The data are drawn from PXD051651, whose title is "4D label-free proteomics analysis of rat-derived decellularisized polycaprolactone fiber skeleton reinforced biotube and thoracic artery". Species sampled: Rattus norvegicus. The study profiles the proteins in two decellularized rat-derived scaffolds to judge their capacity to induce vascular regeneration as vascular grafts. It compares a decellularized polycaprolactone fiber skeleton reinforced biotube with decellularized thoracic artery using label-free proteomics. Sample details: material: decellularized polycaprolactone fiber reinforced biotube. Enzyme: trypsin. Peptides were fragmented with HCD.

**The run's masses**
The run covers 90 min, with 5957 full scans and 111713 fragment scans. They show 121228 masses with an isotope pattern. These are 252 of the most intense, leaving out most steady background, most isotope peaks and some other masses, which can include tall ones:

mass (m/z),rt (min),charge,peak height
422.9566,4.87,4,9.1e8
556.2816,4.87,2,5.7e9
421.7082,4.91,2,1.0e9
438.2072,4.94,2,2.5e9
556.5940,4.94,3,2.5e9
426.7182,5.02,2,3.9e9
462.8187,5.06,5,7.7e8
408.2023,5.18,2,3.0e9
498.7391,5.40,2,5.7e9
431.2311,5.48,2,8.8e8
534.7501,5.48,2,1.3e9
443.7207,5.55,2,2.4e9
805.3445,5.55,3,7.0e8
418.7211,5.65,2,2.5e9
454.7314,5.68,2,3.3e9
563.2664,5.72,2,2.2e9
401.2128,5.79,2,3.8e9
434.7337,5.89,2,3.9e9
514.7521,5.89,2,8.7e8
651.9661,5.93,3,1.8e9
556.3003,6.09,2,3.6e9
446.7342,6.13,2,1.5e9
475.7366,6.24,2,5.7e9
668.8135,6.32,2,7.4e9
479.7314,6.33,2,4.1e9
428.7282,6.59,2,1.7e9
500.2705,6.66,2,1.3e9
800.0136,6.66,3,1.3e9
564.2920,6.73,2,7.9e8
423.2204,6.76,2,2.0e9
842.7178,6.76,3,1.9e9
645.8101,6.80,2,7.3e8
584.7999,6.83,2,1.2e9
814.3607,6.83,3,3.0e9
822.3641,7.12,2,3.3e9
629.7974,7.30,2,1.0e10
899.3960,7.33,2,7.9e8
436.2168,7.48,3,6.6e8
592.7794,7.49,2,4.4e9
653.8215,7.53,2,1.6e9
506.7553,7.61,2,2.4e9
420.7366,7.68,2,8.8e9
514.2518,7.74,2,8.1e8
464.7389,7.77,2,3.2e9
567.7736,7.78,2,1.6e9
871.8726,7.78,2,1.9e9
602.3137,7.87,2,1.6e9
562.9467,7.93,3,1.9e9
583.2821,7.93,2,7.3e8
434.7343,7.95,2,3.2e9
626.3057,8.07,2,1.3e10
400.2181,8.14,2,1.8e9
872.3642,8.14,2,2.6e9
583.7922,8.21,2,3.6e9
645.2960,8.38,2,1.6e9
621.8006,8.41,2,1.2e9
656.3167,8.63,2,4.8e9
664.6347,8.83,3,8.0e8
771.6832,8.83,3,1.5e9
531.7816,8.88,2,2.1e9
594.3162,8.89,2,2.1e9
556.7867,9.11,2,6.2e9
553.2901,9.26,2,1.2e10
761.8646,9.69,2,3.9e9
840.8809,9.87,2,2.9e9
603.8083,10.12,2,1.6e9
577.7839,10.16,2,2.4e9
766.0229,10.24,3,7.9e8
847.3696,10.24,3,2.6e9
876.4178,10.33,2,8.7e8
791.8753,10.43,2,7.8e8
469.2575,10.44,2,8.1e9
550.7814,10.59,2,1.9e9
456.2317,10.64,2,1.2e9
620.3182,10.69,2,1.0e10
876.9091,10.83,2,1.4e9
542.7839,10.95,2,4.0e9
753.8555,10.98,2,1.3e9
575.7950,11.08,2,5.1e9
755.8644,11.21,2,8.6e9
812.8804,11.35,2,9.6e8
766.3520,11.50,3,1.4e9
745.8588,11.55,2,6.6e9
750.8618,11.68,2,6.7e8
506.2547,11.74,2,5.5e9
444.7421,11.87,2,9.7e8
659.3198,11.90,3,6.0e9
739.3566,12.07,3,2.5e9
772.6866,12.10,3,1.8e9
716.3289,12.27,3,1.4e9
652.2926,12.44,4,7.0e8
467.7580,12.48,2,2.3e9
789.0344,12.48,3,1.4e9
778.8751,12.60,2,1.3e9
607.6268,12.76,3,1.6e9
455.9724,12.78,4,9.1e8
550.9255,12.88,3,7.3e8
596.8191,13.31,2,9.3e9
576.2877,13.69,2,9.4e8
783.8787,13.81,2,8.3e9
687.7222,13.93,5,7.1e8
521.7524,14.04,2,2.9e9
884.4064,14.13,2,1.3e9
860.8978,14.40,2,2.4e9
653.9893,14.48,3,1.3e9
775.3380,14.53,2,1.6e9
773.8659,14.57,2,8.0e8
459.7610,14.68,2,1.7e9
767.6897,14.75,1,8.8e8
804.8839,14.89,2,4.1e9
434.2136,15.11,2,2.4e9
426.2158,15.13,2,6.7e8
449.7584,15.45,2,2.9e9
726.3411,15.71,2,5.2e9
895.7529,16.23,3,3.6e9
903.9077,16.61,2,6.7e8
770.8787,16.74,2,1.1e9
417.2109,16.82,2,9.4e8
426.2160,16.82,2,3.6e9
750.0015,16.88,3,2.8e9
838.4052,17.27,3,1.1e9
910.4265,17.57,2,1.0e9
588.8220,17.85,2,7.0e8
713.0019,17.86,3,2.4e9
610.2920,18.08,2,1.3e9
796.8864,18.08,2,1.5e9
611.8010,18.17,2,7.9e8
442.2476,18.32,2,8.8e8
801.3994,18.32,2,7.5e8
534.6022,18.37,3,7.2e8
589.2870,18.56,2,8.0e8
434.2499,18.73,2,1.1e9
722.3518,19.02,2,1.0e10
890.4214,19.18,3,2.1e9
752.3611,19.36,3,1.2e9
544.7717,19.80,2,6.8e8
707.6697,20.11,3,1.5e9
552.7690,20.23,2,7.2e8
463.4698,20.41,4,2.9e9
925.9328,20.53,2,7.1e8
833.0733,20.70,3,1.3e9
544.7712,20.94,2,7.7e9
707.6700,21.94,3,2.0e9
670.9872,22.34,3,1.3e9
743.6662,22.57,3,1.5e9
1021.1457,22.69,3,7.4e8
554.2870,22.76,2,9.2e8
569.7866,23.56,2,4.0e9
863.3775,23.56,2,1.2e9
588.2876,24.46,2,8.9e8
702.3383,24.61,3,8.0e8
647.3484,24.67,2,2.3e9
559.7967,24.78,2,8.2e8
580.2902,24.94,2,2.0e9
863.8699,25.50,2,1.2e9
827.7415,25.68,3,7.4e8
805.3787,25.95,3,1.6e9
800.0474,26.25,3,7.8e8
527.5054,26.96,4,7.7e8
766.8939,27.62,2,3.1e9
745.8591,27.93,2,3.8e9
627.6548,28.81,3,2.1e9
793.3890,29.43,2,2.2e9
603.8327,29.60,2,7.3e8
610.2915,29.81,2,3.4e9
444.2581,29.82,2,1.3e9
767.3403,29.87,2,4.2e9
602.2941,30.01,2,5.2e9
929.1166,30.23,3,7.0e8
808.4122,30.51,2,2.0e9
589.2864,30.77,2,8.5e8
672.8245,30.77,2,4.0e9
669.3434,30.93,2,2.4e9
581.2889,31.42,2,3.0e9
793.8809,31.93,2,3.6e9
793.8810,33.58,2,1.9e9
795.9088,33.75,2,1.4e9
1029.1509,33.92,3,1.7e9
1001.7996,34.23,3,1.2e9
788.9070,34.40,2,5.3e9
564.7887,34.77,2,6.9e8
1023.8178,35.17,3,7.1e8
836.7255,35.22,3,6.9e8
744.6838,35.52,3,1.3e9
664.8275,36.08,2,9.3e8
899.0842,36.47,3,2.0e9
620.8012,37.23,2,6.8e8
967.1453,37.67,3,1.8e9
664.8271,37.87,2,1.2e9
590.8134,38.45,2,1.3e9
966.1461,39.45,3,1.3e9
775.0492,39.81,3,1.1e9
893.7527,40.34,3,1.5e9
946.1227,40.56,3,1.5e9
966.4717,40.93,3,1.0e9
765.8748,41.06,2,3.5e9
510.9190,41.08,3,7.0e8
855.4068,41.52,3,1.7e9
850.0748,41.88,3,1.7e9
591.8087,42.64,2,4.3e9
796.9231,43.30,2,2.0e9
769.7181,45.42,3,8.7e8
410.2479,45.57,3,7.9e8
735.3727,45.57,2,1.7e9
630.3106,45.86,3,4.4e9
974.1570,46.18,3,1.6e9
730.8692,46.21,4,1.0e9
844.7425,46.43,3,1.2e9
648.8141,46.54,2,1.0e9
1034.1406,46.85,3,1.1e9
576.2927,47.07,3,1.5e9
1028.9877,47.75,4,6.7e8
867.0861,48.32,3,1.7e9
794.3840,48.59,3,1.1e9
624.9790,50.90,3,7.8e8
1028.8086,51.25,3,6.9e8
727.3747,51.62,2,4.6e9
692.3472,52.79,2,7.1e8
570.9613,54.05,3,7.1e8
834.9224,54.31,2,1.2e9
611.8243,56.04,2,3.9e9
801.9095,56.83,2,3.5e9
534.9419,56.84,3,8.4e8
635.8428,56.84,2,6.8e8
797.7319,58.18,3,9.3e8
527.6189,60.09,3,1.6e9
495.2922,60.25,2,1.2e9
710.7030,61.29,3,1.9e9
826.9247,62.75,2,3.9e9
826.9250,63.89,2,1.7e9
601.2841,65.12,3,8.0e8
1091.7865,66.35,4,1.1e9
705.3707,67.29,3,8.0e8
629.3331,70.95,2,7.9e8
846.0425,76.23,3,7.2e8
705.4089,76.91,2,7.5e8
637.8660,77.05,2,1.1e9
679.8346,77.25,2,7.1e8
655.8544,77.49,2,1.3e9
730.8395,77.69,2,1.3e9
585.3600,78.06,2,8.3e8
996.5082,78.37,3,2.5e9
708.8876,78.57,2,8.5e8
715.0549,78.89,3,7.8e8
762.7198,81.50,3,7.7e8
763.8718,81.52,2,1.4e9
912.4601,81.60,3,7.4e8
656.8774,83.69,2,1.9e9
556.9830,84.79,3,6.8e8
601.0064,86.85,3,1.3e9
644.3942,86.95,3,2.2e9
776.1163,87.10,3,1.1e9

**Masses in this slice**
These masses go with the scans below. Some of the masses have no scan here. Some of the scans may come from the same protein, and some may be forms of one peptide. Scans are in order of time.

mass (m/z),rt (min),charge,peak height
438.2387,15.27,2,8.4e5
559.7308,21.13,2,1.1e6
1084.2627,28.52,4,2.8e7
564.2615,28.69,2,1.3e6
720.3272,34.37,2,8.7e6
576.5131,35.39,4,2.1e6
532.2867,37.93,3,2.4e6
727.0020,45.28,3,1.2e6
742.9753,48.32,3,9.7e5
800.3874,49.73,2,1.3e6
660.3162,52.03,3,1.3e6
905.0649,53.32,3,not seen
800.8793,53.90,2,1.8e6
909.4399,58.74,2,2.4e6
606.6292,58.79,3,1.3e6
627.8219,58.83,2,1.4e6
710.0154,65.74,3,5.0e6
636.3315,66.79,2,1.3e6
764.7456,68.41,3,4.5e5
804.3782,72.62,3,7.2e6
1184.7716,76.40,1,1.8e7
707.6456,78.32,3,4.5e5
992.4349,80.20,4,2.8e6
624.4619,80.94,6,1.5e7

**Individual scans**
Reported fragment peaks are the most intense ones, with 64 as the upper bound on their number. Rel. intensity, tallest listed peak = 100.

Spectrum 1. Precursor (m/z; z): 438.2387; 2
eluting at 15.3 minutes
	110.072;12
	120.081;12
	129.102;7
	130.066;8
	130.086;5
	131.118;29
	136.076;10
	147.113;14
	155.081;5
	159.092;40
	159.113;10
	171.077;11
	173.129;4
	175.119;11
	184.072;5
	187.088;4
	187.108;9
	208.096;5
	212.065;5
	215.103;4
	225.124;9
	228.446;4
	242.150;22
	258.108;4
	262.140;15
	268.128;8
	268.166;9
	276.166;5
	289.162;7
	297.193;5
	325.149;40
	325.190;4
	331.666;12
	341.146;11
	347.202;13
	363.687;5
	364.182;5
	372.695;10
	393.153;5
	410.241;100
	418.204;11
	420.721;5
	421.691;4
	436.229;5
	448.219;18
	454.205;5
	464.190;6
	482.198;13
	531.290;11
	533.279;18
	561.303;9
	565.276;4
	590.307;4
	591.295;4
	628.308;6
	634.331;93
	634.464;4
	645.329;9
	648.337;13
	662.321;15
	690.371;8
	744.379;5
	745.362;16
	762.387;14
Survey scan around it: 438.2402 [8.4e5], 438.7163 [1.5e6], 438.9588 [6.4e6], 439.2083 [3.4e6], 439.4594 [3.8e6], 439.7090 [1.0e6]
Leading candidate: LQTWATR (prob. 99%)
Protein: Aldehyde dehydrogenase family 16 member A1 (Aldh16a1, Q3T1L0)
Peak identities: 159.092 Imm-W | 175.119 y1 | 225.124 b2-NH3 | 242.150 b2 | 276.166 y2 | 325.190 b3-H2O | 347.202 y3 | 372.695 y6-H2O^2+ | 533.279 y4 | 634.331 y5 | 744.379 y6-H2O | 745.362 y6-NH3 | 762.387 y6

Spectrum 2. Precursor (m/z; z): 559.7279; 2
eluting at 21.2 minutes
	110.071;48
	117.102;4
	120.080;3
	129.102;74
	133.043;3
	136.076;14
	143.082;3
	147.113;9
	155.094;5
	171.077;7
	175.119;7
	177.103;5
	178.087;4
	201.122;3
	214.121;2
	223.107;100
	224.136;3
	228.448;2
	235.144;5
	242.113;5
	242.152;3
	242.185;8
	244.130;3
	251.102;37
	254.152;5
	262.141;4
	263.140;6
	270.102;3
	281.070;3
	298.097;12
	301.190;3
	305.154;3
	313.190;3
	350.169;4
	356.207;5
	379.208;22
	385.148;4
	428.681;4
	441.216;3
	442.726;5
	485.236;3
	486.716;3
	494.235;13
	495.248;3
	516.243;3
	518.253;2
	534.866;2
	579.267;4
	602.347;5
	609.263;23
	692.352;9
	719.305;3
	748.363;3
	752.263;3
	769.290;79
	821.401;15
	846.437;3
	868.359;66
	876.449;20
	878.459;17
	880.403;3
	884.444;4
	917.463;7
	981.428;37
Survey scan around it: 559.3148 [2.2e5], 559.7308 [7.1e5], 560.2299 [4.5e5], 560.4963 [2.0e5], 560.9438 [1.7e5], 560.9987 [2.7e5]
Leading candidate: SYVC[+57.0215]DDGFR (prob. 90%)
Protein: Complement factor H (Cfh, Q91YB6)
Peak identities: 120.080 Imm-F | 133.043 Imm-C(cam) | 136.076 Imm-Y | 175.119 y1 | 223.107 a2 | 235.144 int(YV-CO) | 251.102 b2 | 263.140 int(YV) | 350.169 b3 | 379.208 y3 | 385.148 y6^2+ | 494.235 y4 | 609.263 y5 | 752.263 y6-NH3 | 769.290 y6 | 868.359 y7

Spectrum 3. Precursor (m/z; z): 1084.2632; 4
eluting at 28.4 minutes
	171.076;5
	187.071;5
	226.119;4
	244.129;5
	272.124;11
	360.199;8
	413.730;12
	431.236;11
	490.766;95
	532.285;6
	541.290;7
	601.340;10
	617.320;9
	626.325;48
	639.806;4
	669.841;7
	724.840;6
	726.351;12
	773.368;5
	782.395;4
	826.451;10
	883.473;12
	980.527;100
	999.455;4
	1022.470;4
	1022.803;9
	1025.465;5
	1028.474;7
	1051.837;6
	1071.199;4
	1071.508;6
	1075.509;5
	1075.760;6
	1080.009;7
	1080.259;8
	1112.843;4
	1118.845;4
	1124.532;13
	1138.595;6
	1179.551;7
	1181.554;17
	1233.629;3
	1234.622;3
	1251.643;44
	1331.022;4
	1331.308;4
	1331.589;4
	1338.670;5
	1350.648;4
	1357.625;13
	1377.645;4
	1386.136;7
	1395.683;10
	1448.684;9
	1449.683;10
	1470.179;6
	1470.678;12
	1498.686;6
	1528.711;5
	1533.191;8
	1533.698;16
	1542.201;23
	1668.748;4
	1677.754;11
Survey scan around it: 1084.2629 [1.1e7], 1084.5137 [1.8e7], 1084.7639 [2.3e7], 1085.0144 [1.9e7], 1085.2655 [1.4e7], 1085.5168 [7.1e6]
Leading candidate: unassigned

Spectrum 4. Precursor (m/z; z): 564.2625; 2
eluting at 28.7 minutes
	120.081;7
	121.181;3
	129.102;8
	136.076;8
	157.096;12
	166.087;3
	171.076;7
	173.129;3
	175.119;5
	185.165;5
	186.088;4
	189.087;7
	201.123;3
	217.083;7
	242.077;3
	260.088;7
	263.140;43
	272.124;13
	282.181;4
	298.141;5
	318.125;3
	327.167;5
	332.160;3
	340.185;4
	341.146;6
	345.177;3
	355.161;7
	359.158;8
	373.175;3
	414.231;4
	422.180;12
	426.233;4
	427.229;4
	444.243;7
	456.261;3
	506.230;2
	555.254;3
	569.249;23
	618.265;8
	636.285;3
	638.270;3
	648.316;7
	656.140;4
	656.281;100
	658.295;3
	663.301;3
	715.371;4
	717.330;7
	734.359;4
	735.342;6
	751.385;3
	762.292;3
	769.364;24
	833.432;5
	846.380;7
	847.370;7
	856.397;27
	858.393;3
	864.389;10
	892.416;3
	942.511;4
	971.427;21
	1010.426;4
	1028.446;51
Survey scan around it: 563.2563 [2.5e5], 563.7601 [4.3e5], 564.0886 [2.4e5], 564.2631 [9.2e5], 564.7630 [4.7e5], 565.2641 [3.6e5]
Leading candidate: VGDSLSFSC[+57.0215]R (prob. 99%)
Protein: Complement factor H (Cfh, Q91YB6)
Peak identities: 120.081 Imm-F | 129.102 a2 | 157.096 b2 | 173.129 int(SL-CO) | 175.119 y1 | 201.123 int(SL) | 242.077 int(GDS-H2O) | 260.088 int(GDS) | 272.124 b3 | 318.125 y2-NH3 | 341.146 b4-H2O | 359.158 b4 | 422.180 y3 | 555.254 precursor-H2O^2+ | 569.249 y4 | 638.270 y5-H2O | 656.281 y5 | 769.364 y6 | 856.397 y7 | 971.427 y8 | 1010.426 y9-H2O | 1028.446 y9

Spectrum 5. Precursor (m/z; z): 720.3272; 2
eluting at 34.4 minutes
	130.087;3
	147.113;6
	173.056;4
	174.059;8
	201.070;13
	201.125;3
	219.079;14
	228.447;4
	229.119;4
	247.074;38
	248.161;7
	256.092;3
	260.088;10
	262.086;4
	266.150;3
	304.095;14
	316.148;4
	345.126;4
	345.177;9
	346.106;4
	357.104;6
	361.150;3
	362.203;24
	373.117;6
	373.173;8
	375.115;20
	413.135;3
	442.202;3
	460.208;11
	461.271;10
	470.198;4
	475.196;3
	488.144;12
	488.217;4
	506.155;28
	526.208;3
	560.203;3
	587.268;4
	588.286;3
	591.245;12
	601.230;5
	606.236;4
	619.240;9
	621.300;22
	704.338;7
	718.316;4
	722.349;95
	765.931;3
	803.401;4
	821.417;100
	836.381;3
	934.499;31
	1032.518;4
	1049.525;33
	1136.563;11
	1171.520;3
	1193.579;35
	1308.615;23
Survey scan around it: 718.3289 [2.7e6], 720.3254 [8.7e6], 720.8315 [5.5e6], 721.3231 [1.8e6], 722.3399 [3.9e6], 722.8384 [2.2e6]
Leading candidate: MDGSDIVTC[+57.0215]VNTK (prob. 99%)
Protein: Complement factor H (Cfh, Q91YB6)
Peak identities: 130.087 y1-NH3 | 147.113 y1 | 173.056 int(DG) | 201.125 int(VT) | 219.079 a2 | 229.119 int(DI) | 247.074 b2 | 248.161 y2 | 260.088 int(DGS) | 262.086 int(TC[+57.0215]) | 304.095 b3 | 316.148 int(SDI) | 345.177 y3-NH3 | 362.203 y3 | 373.117 b4-H2O | 373.173 int(GSDI) | 375.115 int(DGSD) | 461.271 y4 | 475.196 int(TC[+57.0215]VN) | 488.144 b5-H2O | 506.155 b5 | 588.286 y11-H2O^2+ | 591.245 a6 | 601.230 b6-H2O | 619.240 b6 | 621.300 y5 | 704.338 y6-H2O | 718.316 b7 | 722.349 y6 | 803.401 y7-H2O | 821.417 y7 | 934.499 y8 | 1049.525 y9 | 1136.563 y10 | 1193.579 y11 | 1308.615 y12

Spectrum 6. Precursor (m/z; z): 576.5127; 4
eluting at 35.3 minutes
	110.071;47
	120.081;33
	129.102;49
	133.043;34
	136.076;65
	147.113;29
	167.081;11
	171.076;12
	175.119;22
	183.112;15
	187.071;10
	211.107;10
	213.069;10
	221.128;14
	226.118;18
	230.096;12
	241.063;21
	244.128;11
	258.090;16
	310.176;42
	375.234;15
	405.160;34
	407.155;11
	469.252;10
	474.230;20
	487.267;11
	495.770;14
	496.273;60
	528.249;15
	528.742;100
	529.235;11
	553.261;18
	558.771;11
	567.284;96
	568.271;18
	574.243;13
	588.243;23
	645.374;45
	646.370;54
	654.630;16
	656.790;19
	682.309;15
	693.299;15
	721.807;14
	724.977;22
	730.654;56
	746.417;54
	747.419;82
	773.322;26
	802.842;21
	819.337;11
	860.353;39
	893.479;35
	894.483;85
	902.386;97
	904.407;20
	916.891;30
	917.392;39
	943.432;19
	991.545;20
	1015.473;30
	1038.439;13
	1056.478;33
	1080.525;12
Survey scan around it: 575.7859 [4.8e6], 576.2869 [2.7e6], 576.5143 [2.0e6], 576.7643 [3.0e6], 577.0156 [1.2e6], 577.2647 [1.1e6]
Leading candidate: LNDKLDYEC[+57.0215]HIGYENEYK (prob. 99%)
Protein: Complement factor H (Cfh, Q91YB6)
Peak identities: 110.071 Imm-H | 129.102 y1-H2O | 133.043 Imm-C(cam) | 136.076 Imm-Y | 147.113 y1 | 211.107 b2-NH3 | 310.176 y2 | 407.155 int(YEN) | 553.261 y4 | 656.790 y10^2+ | 682.309 y5 | 730.654 y17^3+ | 802.842 y12^2+ | 860.353 y13^2+ | 902.386 y7 | 916.891 y14^2+ | 917.392 y14^2+ isotope | 1015.473 y8 | 1038.439 y16^2+
Probably mixed in: C[+57.0215]PFTGNVSIR [z=2] - 175.119 y1 | 258.090 b2 | 375.234 y3 | 405.160 b3 | 746.417 y7 | 893.479 y8

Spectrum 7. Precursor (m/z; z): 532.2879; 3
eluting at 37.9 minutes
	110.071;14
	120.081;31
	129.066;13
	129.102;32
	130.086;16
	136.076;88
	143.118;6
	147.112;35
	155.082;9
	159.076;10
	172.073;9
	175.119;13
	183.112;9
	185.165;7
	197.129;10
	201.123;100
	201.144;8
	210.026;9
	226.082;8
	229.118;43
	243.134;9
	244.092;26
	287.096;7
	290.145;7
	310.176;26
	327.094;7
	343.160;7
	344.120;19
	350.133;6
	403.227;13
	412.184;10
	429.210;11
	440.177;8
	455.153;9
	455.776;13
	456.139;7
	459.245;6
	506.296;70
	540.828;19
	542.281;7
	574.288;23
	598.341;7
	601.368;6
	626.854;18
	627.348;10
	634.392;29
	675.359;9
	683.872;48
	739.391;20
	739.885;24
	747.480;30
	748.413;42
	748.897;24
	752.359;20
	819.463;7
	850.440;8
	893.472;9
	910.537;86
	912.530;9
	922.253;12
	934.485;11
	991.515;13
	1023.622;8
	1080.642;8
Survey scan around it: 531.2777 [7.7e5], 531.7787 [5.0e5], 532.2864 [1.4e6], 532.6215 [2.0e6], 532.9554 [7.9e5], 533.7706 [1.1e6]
Leading candidate: VENGDGIYLKPVYK (prob. 99%)
Protein: Complement factor H (Cfh, Q91YB6)
Peak identities: 129.102 y1-H2O | 130.086 y1-NH3 | 136.076 Imm-Y | 147.112 y1 | 172.073 int(NG) | 197.129 int(PV) | 201.123 a2 | 226.082 int(EN-H2O) | 229.118 b2 | 244.092 int(EN) | 287.096 int(NGD) | 310.176 y2 | 343.160 b3 | 344.120 int(NGDG) | 455.776 y7^2+ | 506.296 y4 | 540.828 y9^2+ | 598.341 y10^2+ | 626.854 y11^2+ | 634.392 y5 | 675.359 y12-NH3^2+ | 683.872 y12^2+ | 739.391 y13-H2O^2+ | 739.885 y13-NH3^2+ | 747.480 y6 | 910.537 y7 | 1023.622 y8 | 1080.642 y9

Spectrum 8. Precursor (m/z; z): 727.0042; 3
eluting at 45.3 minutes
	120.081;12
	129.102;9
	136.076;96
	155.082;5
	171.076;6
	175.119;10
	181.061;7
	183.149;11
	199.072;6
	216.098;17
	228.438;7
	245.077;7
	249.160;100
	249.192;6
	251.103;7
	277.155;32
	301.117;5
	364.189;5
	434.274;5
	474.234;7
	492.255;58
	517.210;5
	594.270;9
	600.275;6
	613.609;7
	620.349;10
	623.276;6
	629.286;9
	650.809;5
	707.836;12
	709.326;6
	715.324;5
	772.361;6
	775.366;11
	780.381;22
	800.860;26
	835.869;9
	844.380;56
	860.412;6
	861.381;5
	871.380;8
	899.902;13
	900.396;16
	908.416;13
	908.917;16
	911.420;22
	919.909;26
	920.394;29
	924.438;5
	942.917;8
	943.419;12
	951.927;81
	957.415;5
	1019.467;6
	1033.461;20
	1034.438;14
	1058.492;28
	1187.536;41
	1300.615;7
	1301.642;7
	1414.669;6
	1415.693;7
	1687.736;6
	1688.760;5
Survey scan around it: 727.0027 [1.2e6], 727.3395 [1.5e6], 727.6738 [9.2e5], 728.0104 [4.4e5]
Leading candidate: IYSQSGENIEFMC[+57.0215]KPGYR (prob. 99%)
Protein: Complement factor H (Cfh, Q91YB6)
Peak identities: 120.081 Imm-F | 136.076 Imm-Y | 155.082 int(PG) | 175.119 y1 | 216.098 int(SQ) | 249.160 a2 | 251.103 int(YS) | 277.155 b2 | 301.117 int(GEN) | 364.189 b3 | 474.234 b4-H2O | 492.255 y4 | 594.270 y9^2+ | 620.349 y5 | 650.809 y10^2+ | 707.836 y11^2+ | 772.361 y12^2+ | 780.381 y6 | 800.860 y13^2+ | 835.869 b14-NH3^2+ | 844.380 b14^2+ | 861.381 b8-H2O | 899.902 y15-NH3^2+ | 908.416 y15^2+ | 908.917 y15^2+ isotope | 911.420 y7 | 942.917 y16-H2O^2+ | 943.419 y16-NH3^2+ | 951.927 y16^2+ | 1033.461 y17^2+ | 1058.492 y8 | 1187.536 y9 | 1300.615 y10 | 1414.669 y11 | 1687.736 b14

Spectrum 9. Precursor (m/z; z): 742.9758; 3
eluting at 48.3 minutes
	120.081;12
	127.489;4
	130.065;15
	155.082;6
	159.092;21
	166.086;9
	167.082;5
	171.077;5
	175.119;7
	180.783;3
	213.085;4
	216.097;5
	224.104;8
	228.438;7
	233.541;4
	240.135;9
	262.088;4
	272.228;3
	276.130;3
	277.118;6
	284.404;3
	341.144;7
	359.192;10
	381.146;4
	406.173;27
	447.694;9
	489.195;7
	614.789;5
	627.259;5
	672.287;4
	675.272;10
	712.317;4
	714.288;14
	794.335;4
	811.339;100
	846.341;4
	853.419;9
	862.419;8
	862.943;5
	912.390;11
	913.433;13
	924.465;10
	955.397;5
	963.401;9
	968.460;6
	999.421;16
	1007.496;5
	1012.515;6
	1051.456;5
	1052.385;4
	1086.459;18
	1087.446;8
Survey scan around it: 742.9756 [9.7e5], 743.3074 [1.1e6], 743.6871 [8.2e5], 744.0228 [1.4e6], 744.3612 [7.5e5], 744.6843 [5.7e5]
Leading candidate: GSITC[+57.0215]TYDGWSSTPSC[+57.0215]YER (prob. 99%)
Protein: Complement factor H (Cfh, Q91YB6)
Peak identities: 159.092 Imm-W | 175.119 y1 | 240.135 b3-H2O | 262.088 int(TC[+57.0215]) | 359.192 b4 | 406.173 y6^2+ | 447.694 y7-H2O^2+ | 627.259 y4 | 714.288 y5 | 811.339 y6 | 846.341 y14-NH3^2+ | 912.390 y7 | 955.397 b9 | 999.421 y8 | 1086.459 y9

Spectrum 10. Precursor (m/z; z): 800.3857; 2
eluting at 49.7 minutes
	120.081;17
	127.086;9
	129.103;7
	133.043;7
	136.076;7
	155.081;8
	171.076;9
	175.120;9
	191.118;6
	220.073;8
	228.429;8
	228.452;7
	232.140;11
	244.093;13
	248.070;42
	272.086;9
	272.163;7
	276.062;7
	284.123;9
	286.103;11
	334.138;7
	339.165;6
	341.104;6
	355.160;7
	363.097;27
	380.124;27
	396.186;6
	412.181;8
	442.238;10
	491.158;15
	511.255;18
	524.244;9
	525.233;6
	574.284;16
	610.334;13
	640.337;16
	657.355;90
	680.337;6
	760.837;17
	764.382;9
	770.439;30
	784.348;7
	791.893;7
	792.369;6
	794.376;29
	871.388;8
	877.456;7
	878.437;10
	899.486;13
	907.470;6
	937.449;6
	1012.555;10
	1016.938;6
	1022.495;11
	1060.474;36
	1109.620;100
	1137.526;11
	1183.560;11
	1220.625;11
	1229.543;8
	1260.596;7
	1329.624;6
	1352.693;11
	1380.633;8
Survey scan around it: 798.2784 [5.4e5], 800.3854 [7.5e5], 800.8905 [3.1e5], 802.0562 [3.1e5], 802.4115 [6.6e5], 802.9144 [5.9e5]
Leading candidate: SC[+57.0215]DQPLEIPNGEIK (prob. 99%)
Protein: Complement factor H (Cfh, Q91YB6)
Peak identities: 129.103 y1-H2O | 133.043 Imm-C(cam) | 220.073 a2 | 244.093 int(DQ) | 248.070 b2 | 276.062 int(C[+57.0215]D) | 363.097 b3 | 491.158 b4 | 610.334 y11-H2O^2+ | 657.355 y6 | 770.439 y7 | 899.486 y8 | 1109.620 y10 | 1352.693 y12

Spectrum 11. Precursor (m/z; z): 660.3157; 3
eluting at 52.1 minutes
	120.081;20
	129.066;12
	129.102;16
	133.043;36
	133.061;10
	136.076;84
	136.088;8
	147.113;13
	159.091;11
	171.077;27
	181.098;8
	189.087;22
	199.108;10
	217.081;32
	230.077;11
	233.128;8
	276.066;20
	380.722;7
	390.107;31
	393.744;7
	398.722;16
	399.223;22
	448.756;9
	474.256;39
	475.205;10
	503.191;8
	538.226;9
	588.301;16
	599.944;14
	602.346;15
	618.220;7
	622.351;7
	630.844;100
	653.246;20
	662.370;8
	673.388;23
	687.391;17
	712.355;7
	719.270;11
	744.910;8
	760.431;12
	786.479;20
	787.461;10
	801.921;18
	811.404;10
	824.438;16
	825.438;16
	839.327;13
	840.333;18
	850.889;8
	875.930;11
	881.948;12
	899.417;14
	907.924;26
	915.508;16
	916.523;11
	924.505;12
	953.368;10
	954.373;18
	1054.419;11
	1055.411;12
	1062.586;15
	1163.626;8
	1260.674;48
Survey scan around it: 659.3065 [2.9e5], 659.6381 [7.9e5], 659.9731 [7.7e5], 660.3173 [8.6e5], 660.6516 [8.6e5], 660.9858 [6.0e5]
Leading candidate: TDC[+57.0215]DNLPTFEIAKPTEK (prob. 99%)
Protein: Complement factor H (Cfh, Q91YB6)
Peak identities: 120.081 Imm-F | 129.102 y1-H2O | 133.043 Imm-C(cam) | 147.113 y1 | 181.098 int(PT-H2O) | 189.087 a2 | 199.108 int(PT) | 217.081 b2 | 230.077 int(DN) | 276.066 int(DC[+57.0215]) | 390.107 int(C[+57.0215]DN) | 393.744 y7^2+ | 474.256 y4 | 503.191 int(C[+57.0215]DNL) | 588.301 int(PTFEI) | 602.346 y5 | 630.844 y11^2+ | 673.388 y6 | 687.391 y12^2+ | 719.270 b6 | 786.479 y7 | 801.921 y14^2+ | 881.948 y15^2+ | 907.924 b16-H2O^2+ | 915.508 y8 | 1062.586 y9 | 1163.626 y10 | 1260.674 y11

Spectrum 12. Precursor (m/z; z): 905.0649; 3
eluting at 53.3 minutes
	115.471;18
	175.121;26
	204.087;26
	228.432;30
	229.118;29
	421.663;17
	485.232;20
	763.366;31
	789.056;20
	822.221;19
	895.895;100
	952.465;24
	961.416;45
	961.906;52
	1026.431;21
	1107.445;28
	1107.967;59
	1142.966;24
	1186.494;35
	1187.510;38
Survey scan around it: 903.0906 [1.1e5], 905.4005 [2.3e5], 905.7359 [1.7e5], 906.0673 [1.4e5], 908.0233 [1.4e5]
Leading candidate: LDLSAYEMPSEDENQEVSEEKDR (prob. 90%)
Protein: WD repeat-containing protein 81 (Wdr81, D4A929)
Peak identities: 175.121 y1 | 229.118 b2 | 763.366 y6 | 895.895 y15^2+ | 961.416 y16^2+ | 1107.445 y18^2+ | 1142.966 y19^2+ | 1186.494 y20^2+

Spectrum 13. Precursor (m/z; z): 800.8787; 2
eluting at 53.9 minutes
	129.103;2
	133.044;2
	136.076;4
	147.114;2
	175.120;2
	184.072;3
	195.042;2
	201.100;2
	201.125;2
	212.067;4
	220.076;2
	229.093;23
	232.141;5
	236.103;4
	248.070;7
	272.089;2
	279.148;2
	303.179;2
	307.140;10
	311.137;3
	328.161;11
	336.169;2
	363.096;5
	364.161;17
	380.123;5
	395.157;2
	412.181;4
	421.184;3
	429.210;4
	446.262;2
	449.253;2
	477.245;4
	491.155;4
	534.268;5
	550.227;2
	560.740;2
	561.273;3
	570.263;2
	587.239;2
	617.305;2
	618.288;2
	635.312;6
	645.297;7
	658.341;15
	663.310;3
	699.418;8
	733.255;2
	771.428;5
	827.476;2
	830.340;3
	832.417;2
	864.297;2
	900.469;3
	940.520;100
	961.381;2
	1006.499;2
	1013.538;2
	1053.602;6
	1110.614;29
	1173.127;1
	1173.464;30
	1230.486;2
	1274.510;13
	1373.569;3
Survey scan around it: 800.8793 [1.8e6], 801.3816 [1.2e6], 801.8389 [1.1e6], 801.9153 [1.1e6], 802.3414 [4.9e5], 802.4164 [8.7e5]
Against scan 10, this peptide measures about 0.99 Da heavier. Shared peaks include that scan's b2, b3 and b4. Shifted by that mass: that scan's y6 to 658.341, y7 to 771.428, y8 to 900.469, y10 to 1110.614.
Leading candidate: SC[+57.0215]DQPLEIPN[+0.9840]GEIK (prob. 95%)
Protein: Complement factor H (Cfh, Q91YB6)
Peak identities: 129.103 y1-H2O | 133.044 Imm-C(cam) | 147.114 y1 | 220.076 a2 | 248.070 b2 | 363.096 b3 | 446.262 y4 | 491.155 b4 | 658.341 y6 | 771.428 y7 | 830.340 b7 | 900.469 y8 | 1013.538 y9 | 1110.614 y10

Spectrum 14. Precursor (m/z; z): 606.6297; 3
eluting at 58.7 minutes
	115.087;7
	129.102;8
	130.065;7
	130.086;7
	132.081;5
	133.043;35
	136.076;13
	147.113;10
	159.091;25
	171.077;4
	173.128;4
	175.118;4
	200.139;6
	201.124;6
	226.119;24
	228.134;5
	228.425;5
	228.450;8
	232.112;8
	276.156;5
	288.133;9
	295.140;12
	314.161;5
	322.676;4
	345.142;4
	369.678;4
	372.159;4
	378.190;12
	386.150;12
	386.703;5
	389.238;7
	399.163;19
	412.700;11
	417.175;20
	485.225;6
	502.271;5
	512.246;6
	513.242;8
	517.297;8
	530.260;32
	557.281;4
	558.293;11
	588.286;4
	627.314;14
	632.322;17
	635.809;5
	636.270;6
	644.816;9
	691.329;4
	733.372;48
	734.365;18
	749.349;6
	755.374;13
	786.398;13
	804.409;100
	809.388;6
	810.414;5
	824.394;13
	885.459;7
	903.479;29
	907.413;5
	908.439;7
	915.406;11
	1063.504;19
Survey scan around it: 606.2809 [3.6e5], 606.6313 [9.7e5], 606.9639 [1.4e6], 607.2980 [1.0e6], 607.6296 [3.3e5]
Leading candidate: WTELPQC[+57.0215]VATDQLEK (prob. 99%)
Protein: Complement factor H (Cfh, Q91YB6)
Peak identities: 129.102 y1-H2O | 130.086 y1-NH3 | 133.043 Imm-C(cam) | 147.113 y1 | 159.091 Imm-W | 226.119 int(PQ) | 276.156 y2 | 288.133 b2 | 345.142 int(TDQ) | 386.150 int(PQC[+57.0215]) | 389.238 y3 | 399.163 b3-H2O | 417.175 b3 | 512.246 b4-H2O | 517.297 y4 | 530.260 b4 | 627.314 b5 | 632.322 y5 | 635.809 y11-H2O^2+ | 644.816 y11^2+ | 733.372 y6 | 755.374 b6 | 786.398 y7-H2O | 804.409 y7 | 885.459 y8-H2O | 903.479 y8 | 915.406 b7 | 1063.504 y9

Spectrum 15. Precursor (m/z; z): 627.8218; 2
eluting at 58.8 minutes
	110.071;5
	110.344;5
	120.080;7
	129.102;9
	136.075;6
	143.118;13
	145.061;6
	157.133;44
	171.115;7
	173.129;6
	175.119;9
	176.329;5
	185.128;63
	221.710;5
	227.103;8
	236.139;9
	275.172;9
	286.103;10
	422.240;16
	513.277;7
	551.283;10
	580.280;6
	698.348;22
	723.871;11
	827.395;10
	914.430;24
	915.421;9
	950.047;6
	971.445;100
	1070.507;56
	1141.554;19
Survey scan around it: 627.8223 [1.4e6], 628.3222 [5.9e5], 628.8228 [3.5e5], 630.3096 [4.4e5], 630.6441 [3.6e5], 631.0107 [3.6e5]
Leading candidate: LAVGSEFEFGAK (prob. 99%)
Protein: Complement factor H (Cfh, Q91YB6)
Peak identities: 120.080 Imm-F | 129.102 y1-H2O | 143.118 int(AV-CO) | 145.061 int(GS) | 157.133 a2 | 171.115 int(AV) | 185.128 b2 | 275.172 y3 | 422.240 y4 | 551.283 y5 | 698.348 y6 | 827.395 y7 | 914.430 y8 | 971.445 y9 | 1070.507 y10 | 1141.554 y11

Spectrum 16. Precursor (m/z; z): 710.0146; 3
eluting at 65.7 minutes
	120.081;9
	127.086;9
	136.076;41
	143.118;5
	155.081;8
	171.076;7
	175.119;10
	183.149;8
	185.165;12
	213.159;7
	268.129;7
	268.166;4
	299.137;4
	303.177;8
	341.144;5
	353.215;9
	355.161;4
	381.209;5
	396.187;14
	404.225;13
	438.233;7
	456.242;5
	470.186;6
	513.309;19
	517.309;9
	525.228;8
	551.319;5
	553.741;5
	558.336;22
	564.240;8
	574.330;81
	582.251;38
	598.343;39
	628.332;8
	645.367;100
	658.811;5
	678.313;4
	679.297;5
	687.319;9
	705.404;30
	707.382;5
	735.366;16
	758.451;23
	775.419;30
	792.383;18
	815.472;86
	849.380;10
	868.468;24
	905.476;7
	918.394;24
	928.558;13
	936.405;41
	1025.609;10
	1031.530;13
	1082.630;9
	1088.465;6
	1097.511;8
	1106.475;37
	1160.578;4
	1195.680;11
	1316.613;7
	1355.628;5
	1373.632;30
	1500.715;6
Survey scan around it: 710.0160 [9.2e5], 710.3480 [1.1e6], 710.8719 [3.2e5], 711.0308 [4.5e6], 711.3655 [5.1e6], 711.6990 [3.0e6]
Leading candidate: IVSGAAEPDQEYYFGQVVR (prob. 90%)
Protein: Complement factor H (Cfh, Q91YB6)
Peak identities: 120.081 Imm-F | 136.076 Imm-Y | 175.119 y1 | 185.165 a2 | 213.159 b2 | 558.336 y5 | 628.332 b7 | 705.404 y6 | 868.468 y7 | 1031.530 y8 | 1097.511 b11 | 1160.578 y9 | 1500.715 y12

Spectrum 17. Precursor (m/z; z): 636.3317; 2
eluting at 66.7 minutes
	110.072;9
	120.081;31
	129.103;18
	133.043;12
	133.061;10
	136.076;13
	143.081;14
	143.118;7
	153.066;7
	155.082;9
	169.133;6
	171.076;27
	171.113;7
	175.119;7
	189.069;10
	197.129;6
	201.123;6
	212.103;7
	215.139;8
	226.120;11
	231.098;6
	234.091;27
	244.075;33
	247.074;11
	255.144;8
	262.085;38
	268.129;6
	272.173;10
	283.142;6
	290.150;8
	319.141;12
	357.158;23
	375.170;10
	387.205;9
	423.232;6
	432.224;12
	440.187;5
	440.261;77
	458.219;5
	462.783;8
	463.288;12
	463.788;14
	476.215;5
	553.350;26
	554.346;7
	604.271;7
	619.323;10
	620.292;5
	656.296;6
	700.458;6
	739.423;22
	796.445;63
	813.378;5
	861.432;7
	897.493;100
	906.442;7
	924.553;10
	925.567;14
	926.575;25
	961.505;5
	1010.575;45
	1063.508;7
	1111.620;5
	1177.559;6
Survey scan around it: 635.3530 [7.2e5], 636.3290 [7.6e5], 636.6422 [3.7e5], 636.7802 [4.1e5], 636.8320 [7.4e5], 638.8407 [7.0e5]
Leading candidate: C[+57.0215]TITGWIPAPR (prob. 99%)
Protein: Complement factor H (Cfh, Q91YB6)
Peak identities: 133.043 a1 | 175.119 y1 | 197.129 int(TI-H2O) | 215.139 int(TI) | 234.091 a2 | 244.075 b2-H2O | 255.144 y2-NH3 | 262.085 b2 | 272.173 y2 | 357.158 b3-H2O | 375.170 b3 | 423.232 y4-NH3 | 440.261 y4 | 476.215 b4 | 553.350 y5 | 739.423 y6 | 796.445 y7 | 897.493 y8 | 1010.575 y9 | 1111.620 y10

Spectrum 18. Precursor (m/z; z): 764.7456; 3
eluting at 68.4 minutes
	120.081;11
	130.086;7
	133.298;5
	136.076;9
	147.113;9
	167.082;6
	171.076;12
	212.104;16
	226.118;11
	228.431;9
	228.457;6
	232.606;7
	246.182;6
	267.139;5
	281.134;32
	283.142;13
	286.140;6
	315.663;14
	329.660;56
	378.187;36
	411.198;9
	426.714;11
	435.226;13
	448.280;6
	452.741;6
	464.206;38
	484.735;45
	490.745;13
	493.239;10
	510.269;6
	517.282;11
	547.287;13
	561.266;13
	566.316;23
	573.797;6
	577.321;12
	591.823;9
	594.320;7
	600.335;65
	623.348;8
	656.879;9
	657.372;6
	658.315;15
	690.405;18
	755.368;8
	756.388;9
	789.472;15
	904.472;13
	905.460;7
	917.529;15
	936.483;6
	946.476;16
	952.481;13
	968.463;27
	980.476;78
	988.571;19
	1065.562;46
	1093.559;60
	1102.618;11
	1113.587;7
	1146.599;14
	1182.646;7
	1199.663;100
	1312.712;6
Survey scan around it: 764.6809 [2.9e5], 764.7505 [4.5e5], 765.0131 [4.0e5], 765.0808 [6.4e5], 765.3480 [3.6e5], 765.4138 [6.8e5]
Leading candidate: RFC[+57.0215]PPPPQIPNAQVIETTVK (prob. 99%)
Protein: Complement factor H (Cfh, Q91YB6)
Peak identities: 120.081 Imm-F | 130.086 y1-NH3 | 147.113 y1 | 212.104 int(PN) | 226.118 int(PQ) | 232.606 b3^2+ | 246.182 y2 | 281.134 b4^2+ | 283.142 int(PNA) | 329.660 b5^2+ | 378.187 b6^2+ | 411.198 int(PNAQ) | 426.714 b7^2+ | 448.280 y4 | 464.206 b3 | 490.745 b8^2+ | 510.269 int(PNAQV) | 517.282 int(PPPPQ) | 547.287 b9^2+ | 561.266 b4 | 577.321 y5 | 591.823 y11-NH3^2+ | 600.335 y11^2+ | 656.879 y12^2+ | 658.315 b5 | 690.405 y6 | 755.368 b6 | 789.472 y7 | 917.529 y8 | 952.481 a8 | 980.476 b8 | 988.571 y9 | 1065.562 a9 | 1093.559 b9 | 1102.618 y10 | 1182.646 y11-NH3 | 1199.663 y11

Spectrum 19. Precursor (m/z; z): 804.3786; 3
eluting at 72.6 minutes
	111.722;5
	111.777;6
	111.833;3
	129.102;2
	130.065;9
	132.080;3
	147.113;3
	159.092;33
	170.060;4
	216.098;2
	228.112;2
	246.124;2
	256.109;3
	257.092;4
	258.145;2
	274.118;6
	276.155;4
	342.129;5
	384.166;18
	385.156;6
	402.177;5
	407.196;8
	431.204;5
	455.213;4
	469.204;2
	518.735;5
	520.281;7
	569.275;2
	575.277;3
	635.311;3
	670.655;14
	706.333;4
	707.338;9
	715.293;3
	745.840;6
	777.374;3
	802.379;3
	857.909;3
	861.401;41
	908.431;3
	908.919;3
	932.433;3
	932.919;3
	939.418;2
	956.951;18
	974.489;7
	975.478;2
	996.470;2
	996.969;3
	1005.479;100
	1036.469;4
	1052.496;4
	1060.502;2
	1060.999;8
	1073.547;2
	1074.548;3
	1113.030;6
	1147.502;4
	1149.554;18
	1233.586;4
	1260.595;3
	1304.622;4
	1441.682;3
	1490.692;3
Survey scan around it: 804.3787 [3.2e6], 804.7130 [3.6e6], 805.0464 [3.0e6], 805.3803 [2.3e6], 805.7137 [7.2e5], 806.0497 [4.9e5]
Leading candidate: WSQPPTC[+57.0215]LHAC[+57.0215]VIPEDIMEK (prob. 99%)
Protein: Complement factor H (Cfh, Q91YB6)
Peak identities: 129.102 y1-H2O | 147.113 y1 | 159.092 Imm-W | 216.098 int(SQ) | 246.124 a2 | 256.109 b2-H2O | 258.145 y2-H2O | 274.118 b2 | 276.155 y2 | 342.129 int(PED) | 384.166 b3-H2O | 385.156 b3-NH3 | 402.177 b3 | 407.196 y3 | 431.204 y7^2+ | 455.213 int(IPED) | 520.281 y4 | 569.275 int(PPTC[+57.0215]L) | 635.311 y5 | 670.655 y17^3+ | 706.333 int(PPTC[+57.0215]LH) | 715.293 int(PEDIME) | 857.909 y14^2+ | 861.401 y7 | 908.431 y15^2+ | 956.951 y16^2+ | 974.489 y8 | 996.470 y17-H2O^2+ | 996.969 y17-NH3^2+ | 1005.479 y17^2+ | 1060.502 y18-H2O^2+ | 1060.999 y18-NH3^2+ | 1073.547 y9 | 1113.030 y19^2+ | 1233.586 y10 | 1304.622 y11 | 1441.682 y12

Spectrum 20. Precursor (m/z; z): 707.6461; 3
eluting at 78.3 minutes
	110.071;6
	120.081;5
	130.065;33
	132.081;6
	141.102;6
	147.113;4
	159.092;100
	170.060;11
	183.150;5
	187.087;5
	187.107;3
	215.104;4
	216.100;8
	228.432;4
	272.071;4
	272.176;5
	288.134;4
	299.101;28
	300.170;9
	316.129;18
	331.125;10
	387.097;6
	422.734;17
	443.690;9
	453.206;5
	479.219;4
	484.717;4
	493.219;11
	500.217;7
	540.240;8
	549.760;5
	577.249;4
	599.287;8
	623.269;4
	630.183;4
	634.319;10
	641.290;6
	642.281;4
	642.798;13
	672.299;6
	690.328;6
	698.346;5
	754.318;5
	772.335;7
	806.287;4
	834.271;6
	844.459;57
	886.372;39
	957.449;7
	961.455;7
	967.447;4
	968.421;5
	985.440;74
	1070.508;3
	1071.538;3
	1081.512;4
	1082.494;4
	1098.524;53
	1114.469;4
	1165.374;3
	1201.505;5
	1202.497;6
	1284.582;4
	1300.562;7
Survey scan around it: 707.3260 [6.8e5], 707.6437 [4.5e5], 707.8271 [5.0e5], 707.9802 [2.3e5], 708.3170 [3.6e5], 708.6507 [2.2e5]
Leading candidate: EC[+57.0215]DADGWTNDIPIC[+57.0215]EVVK (prob. 60%)
Protein: Complement factor H (Cfh, Q91YB6), if the peptide is right
Peak identities: 147.113 y1 | 159.092 Imm-W | 272.071 b2-H2O | 331.125 int(TND) | 387.097 b3-H2O | 422.734 y7^2+ | 500.217 int(PIC[+57.0215]E) | 599.287 int(PIC[+57.0215]EV) | 630.183 b6-H2O | 634.319 y5 | 834.271 b7 | 844.459 y7

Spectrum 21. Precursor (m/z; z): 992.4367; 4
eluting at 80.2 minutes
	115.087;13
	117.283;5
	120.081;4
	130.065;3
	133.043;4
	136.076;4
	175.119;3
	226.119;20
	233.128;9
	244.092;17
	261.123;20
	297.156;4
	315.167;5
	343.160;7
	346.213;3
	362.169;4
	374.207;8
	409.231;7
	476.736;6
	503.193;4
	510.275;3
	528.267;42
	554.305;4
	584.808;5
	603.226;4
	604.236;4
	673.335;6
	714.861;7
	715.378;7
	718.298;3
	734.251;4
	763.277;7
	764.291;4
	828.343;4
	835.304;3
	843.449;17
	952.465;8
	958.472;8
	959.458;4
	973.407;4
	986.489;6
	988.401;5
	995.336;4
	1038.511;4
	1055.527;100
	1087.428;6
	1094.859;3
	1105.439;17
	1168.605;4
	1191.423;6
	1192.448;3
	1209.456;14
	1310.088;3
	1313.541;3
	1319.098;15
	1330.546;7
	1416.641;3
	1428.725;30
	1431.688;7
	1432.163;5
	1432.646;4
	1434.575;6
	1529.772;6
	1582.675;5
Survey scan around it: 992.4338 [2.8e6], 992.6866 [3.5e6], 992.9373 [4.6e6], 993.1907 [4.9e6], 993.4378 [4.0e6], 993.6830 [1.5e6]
Leading candidate: GDAVC[+57.0215]TGSGWNPQPSC[+57.0215]EEMTC[+57.0215]LTPYIPN[+0.9840]GIYTPHR (prob. 99%)
Protein: Complement factor H (Cfh, Q91YB6)
Peak identities: 133.043 Imm-C(cam) | 136.076 Imm-Y | 175.119 y1 | 226.119 int(PQ) | 233.128 int(PY-CO) | 244.092 b3 | 261.123 int(PY) | 315.167 a4 | 343.160 b4 | 362.169 int(TPY) | 374.207 int(PYI) | 409.231 y3 | 503.193 b5 | 510.275 y4 | 528.267 y9^2+ | 584.808 y10^2+ | 604.236 b6 | 673.335 y5 | 714.861 y12^2+ | 734.251 int(PSC[+57.0215]EEM) | 843.449 y7 | 952.465 y16^2+ | 958.472 y8 | 1038.511 y9-NH3 | 1055.527 y9 | 1087.428 b11-H2O | 1105.439 b11 | 1168.605 y10 | 1310.088 y22-H2O^2+ | 1313.541 b13-NH3 | 1319.098 y22^2+ | 1330.546 b13 | 1428.725 y12 | 1529.772 y13

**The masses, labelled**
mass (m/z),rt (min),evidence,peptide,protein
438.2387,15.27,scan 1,LQTWATR,Aldh16a1
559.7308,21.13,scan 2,SYVC[+57.0215]DDGFR,Cfh
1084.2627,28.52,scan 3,unlabelled,-
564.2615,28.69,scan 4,VGDSLSFSC[+57.0215]R,Cfh
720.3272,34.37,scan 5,MDGSDIVTC[+57.0215]VNTK,Cfh
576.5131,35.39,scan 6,LNDKLDYEC[+57.0215]HIGYENEYK,Cfh
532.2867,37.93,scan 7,VENGDGIYLKPVYK,Cfh
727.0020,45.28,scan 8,IYSQSGENIEFMC[+57.0215]KPGYR,Cfh
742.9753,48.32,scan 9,GSITC[+57.0215]TYDGWSSTPSC[+57.0215]YER,Cfh
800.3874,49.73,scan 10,SC[+57.0215]DQPLEIPNGEIK,Cfh
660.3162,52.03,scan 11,TDC[+57.0215]DNLPTFEIAKPTEK,Cfh
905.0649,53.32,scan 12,LDLSAYEMPSEDENQEVSEEKDR,Wdr81
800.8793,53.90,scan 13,SC[+57.0215]DQPLEIPN[+0.9840]GEIK,Cfh
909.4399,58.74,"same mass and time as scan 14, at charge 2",WTELPQC[+57.0215]VATDQLEK,Cfh
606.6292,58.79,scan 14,WTELPQC[+57.0215]VATDQLEK,Cfh
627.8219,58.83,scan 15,LAVGSEFEFGAK,Cfh
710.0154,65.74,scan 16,IVSGAAEPDQEYYFGQVVR,Cfh
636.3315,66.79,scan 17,C[+57.0215]TITGWIPAPR,Cfh
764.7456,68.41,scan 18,RFC[+57.0215]PPPPQIPNAQVIETTVK,Cfh
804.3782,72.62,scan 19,WSQPPTC[+57.0215]LHAC[+57.0215]VIPEDIMEK,Cfh
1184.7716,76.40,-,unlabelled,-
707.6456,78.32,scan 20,EC[+57.0215]DADGWTNDIPIC[+57.0215]EVVK (uncertain),"Cfh, if the peptide is right"
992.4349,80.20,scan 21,GDAVC[+57.0215]TGSGWNPQPSC[+57.0215]EEMTC[+57.0215]LTPYIPN[+0.9840]GIYTPHR,Cfh
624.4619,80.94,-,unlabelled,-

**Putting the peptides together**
- Scans 2, 4, 5, 6, 7, 8, 9, 10, 11, 13, 14, 15, 16, 17, 18, 19 and 21: 16 peptides of Complement factor H (Cfh, Q91YB6). These scans cover residues 98-109, 157-175, 215-228, 247-281, 309-319, 528-545, 549-567, 589-598, 628-641, 737-751, 808-827, 904-912, 993-1009, 1030-1042, 1164-1183 and 1196-1213 of its 1236 residues. Scan 20 may belong here too.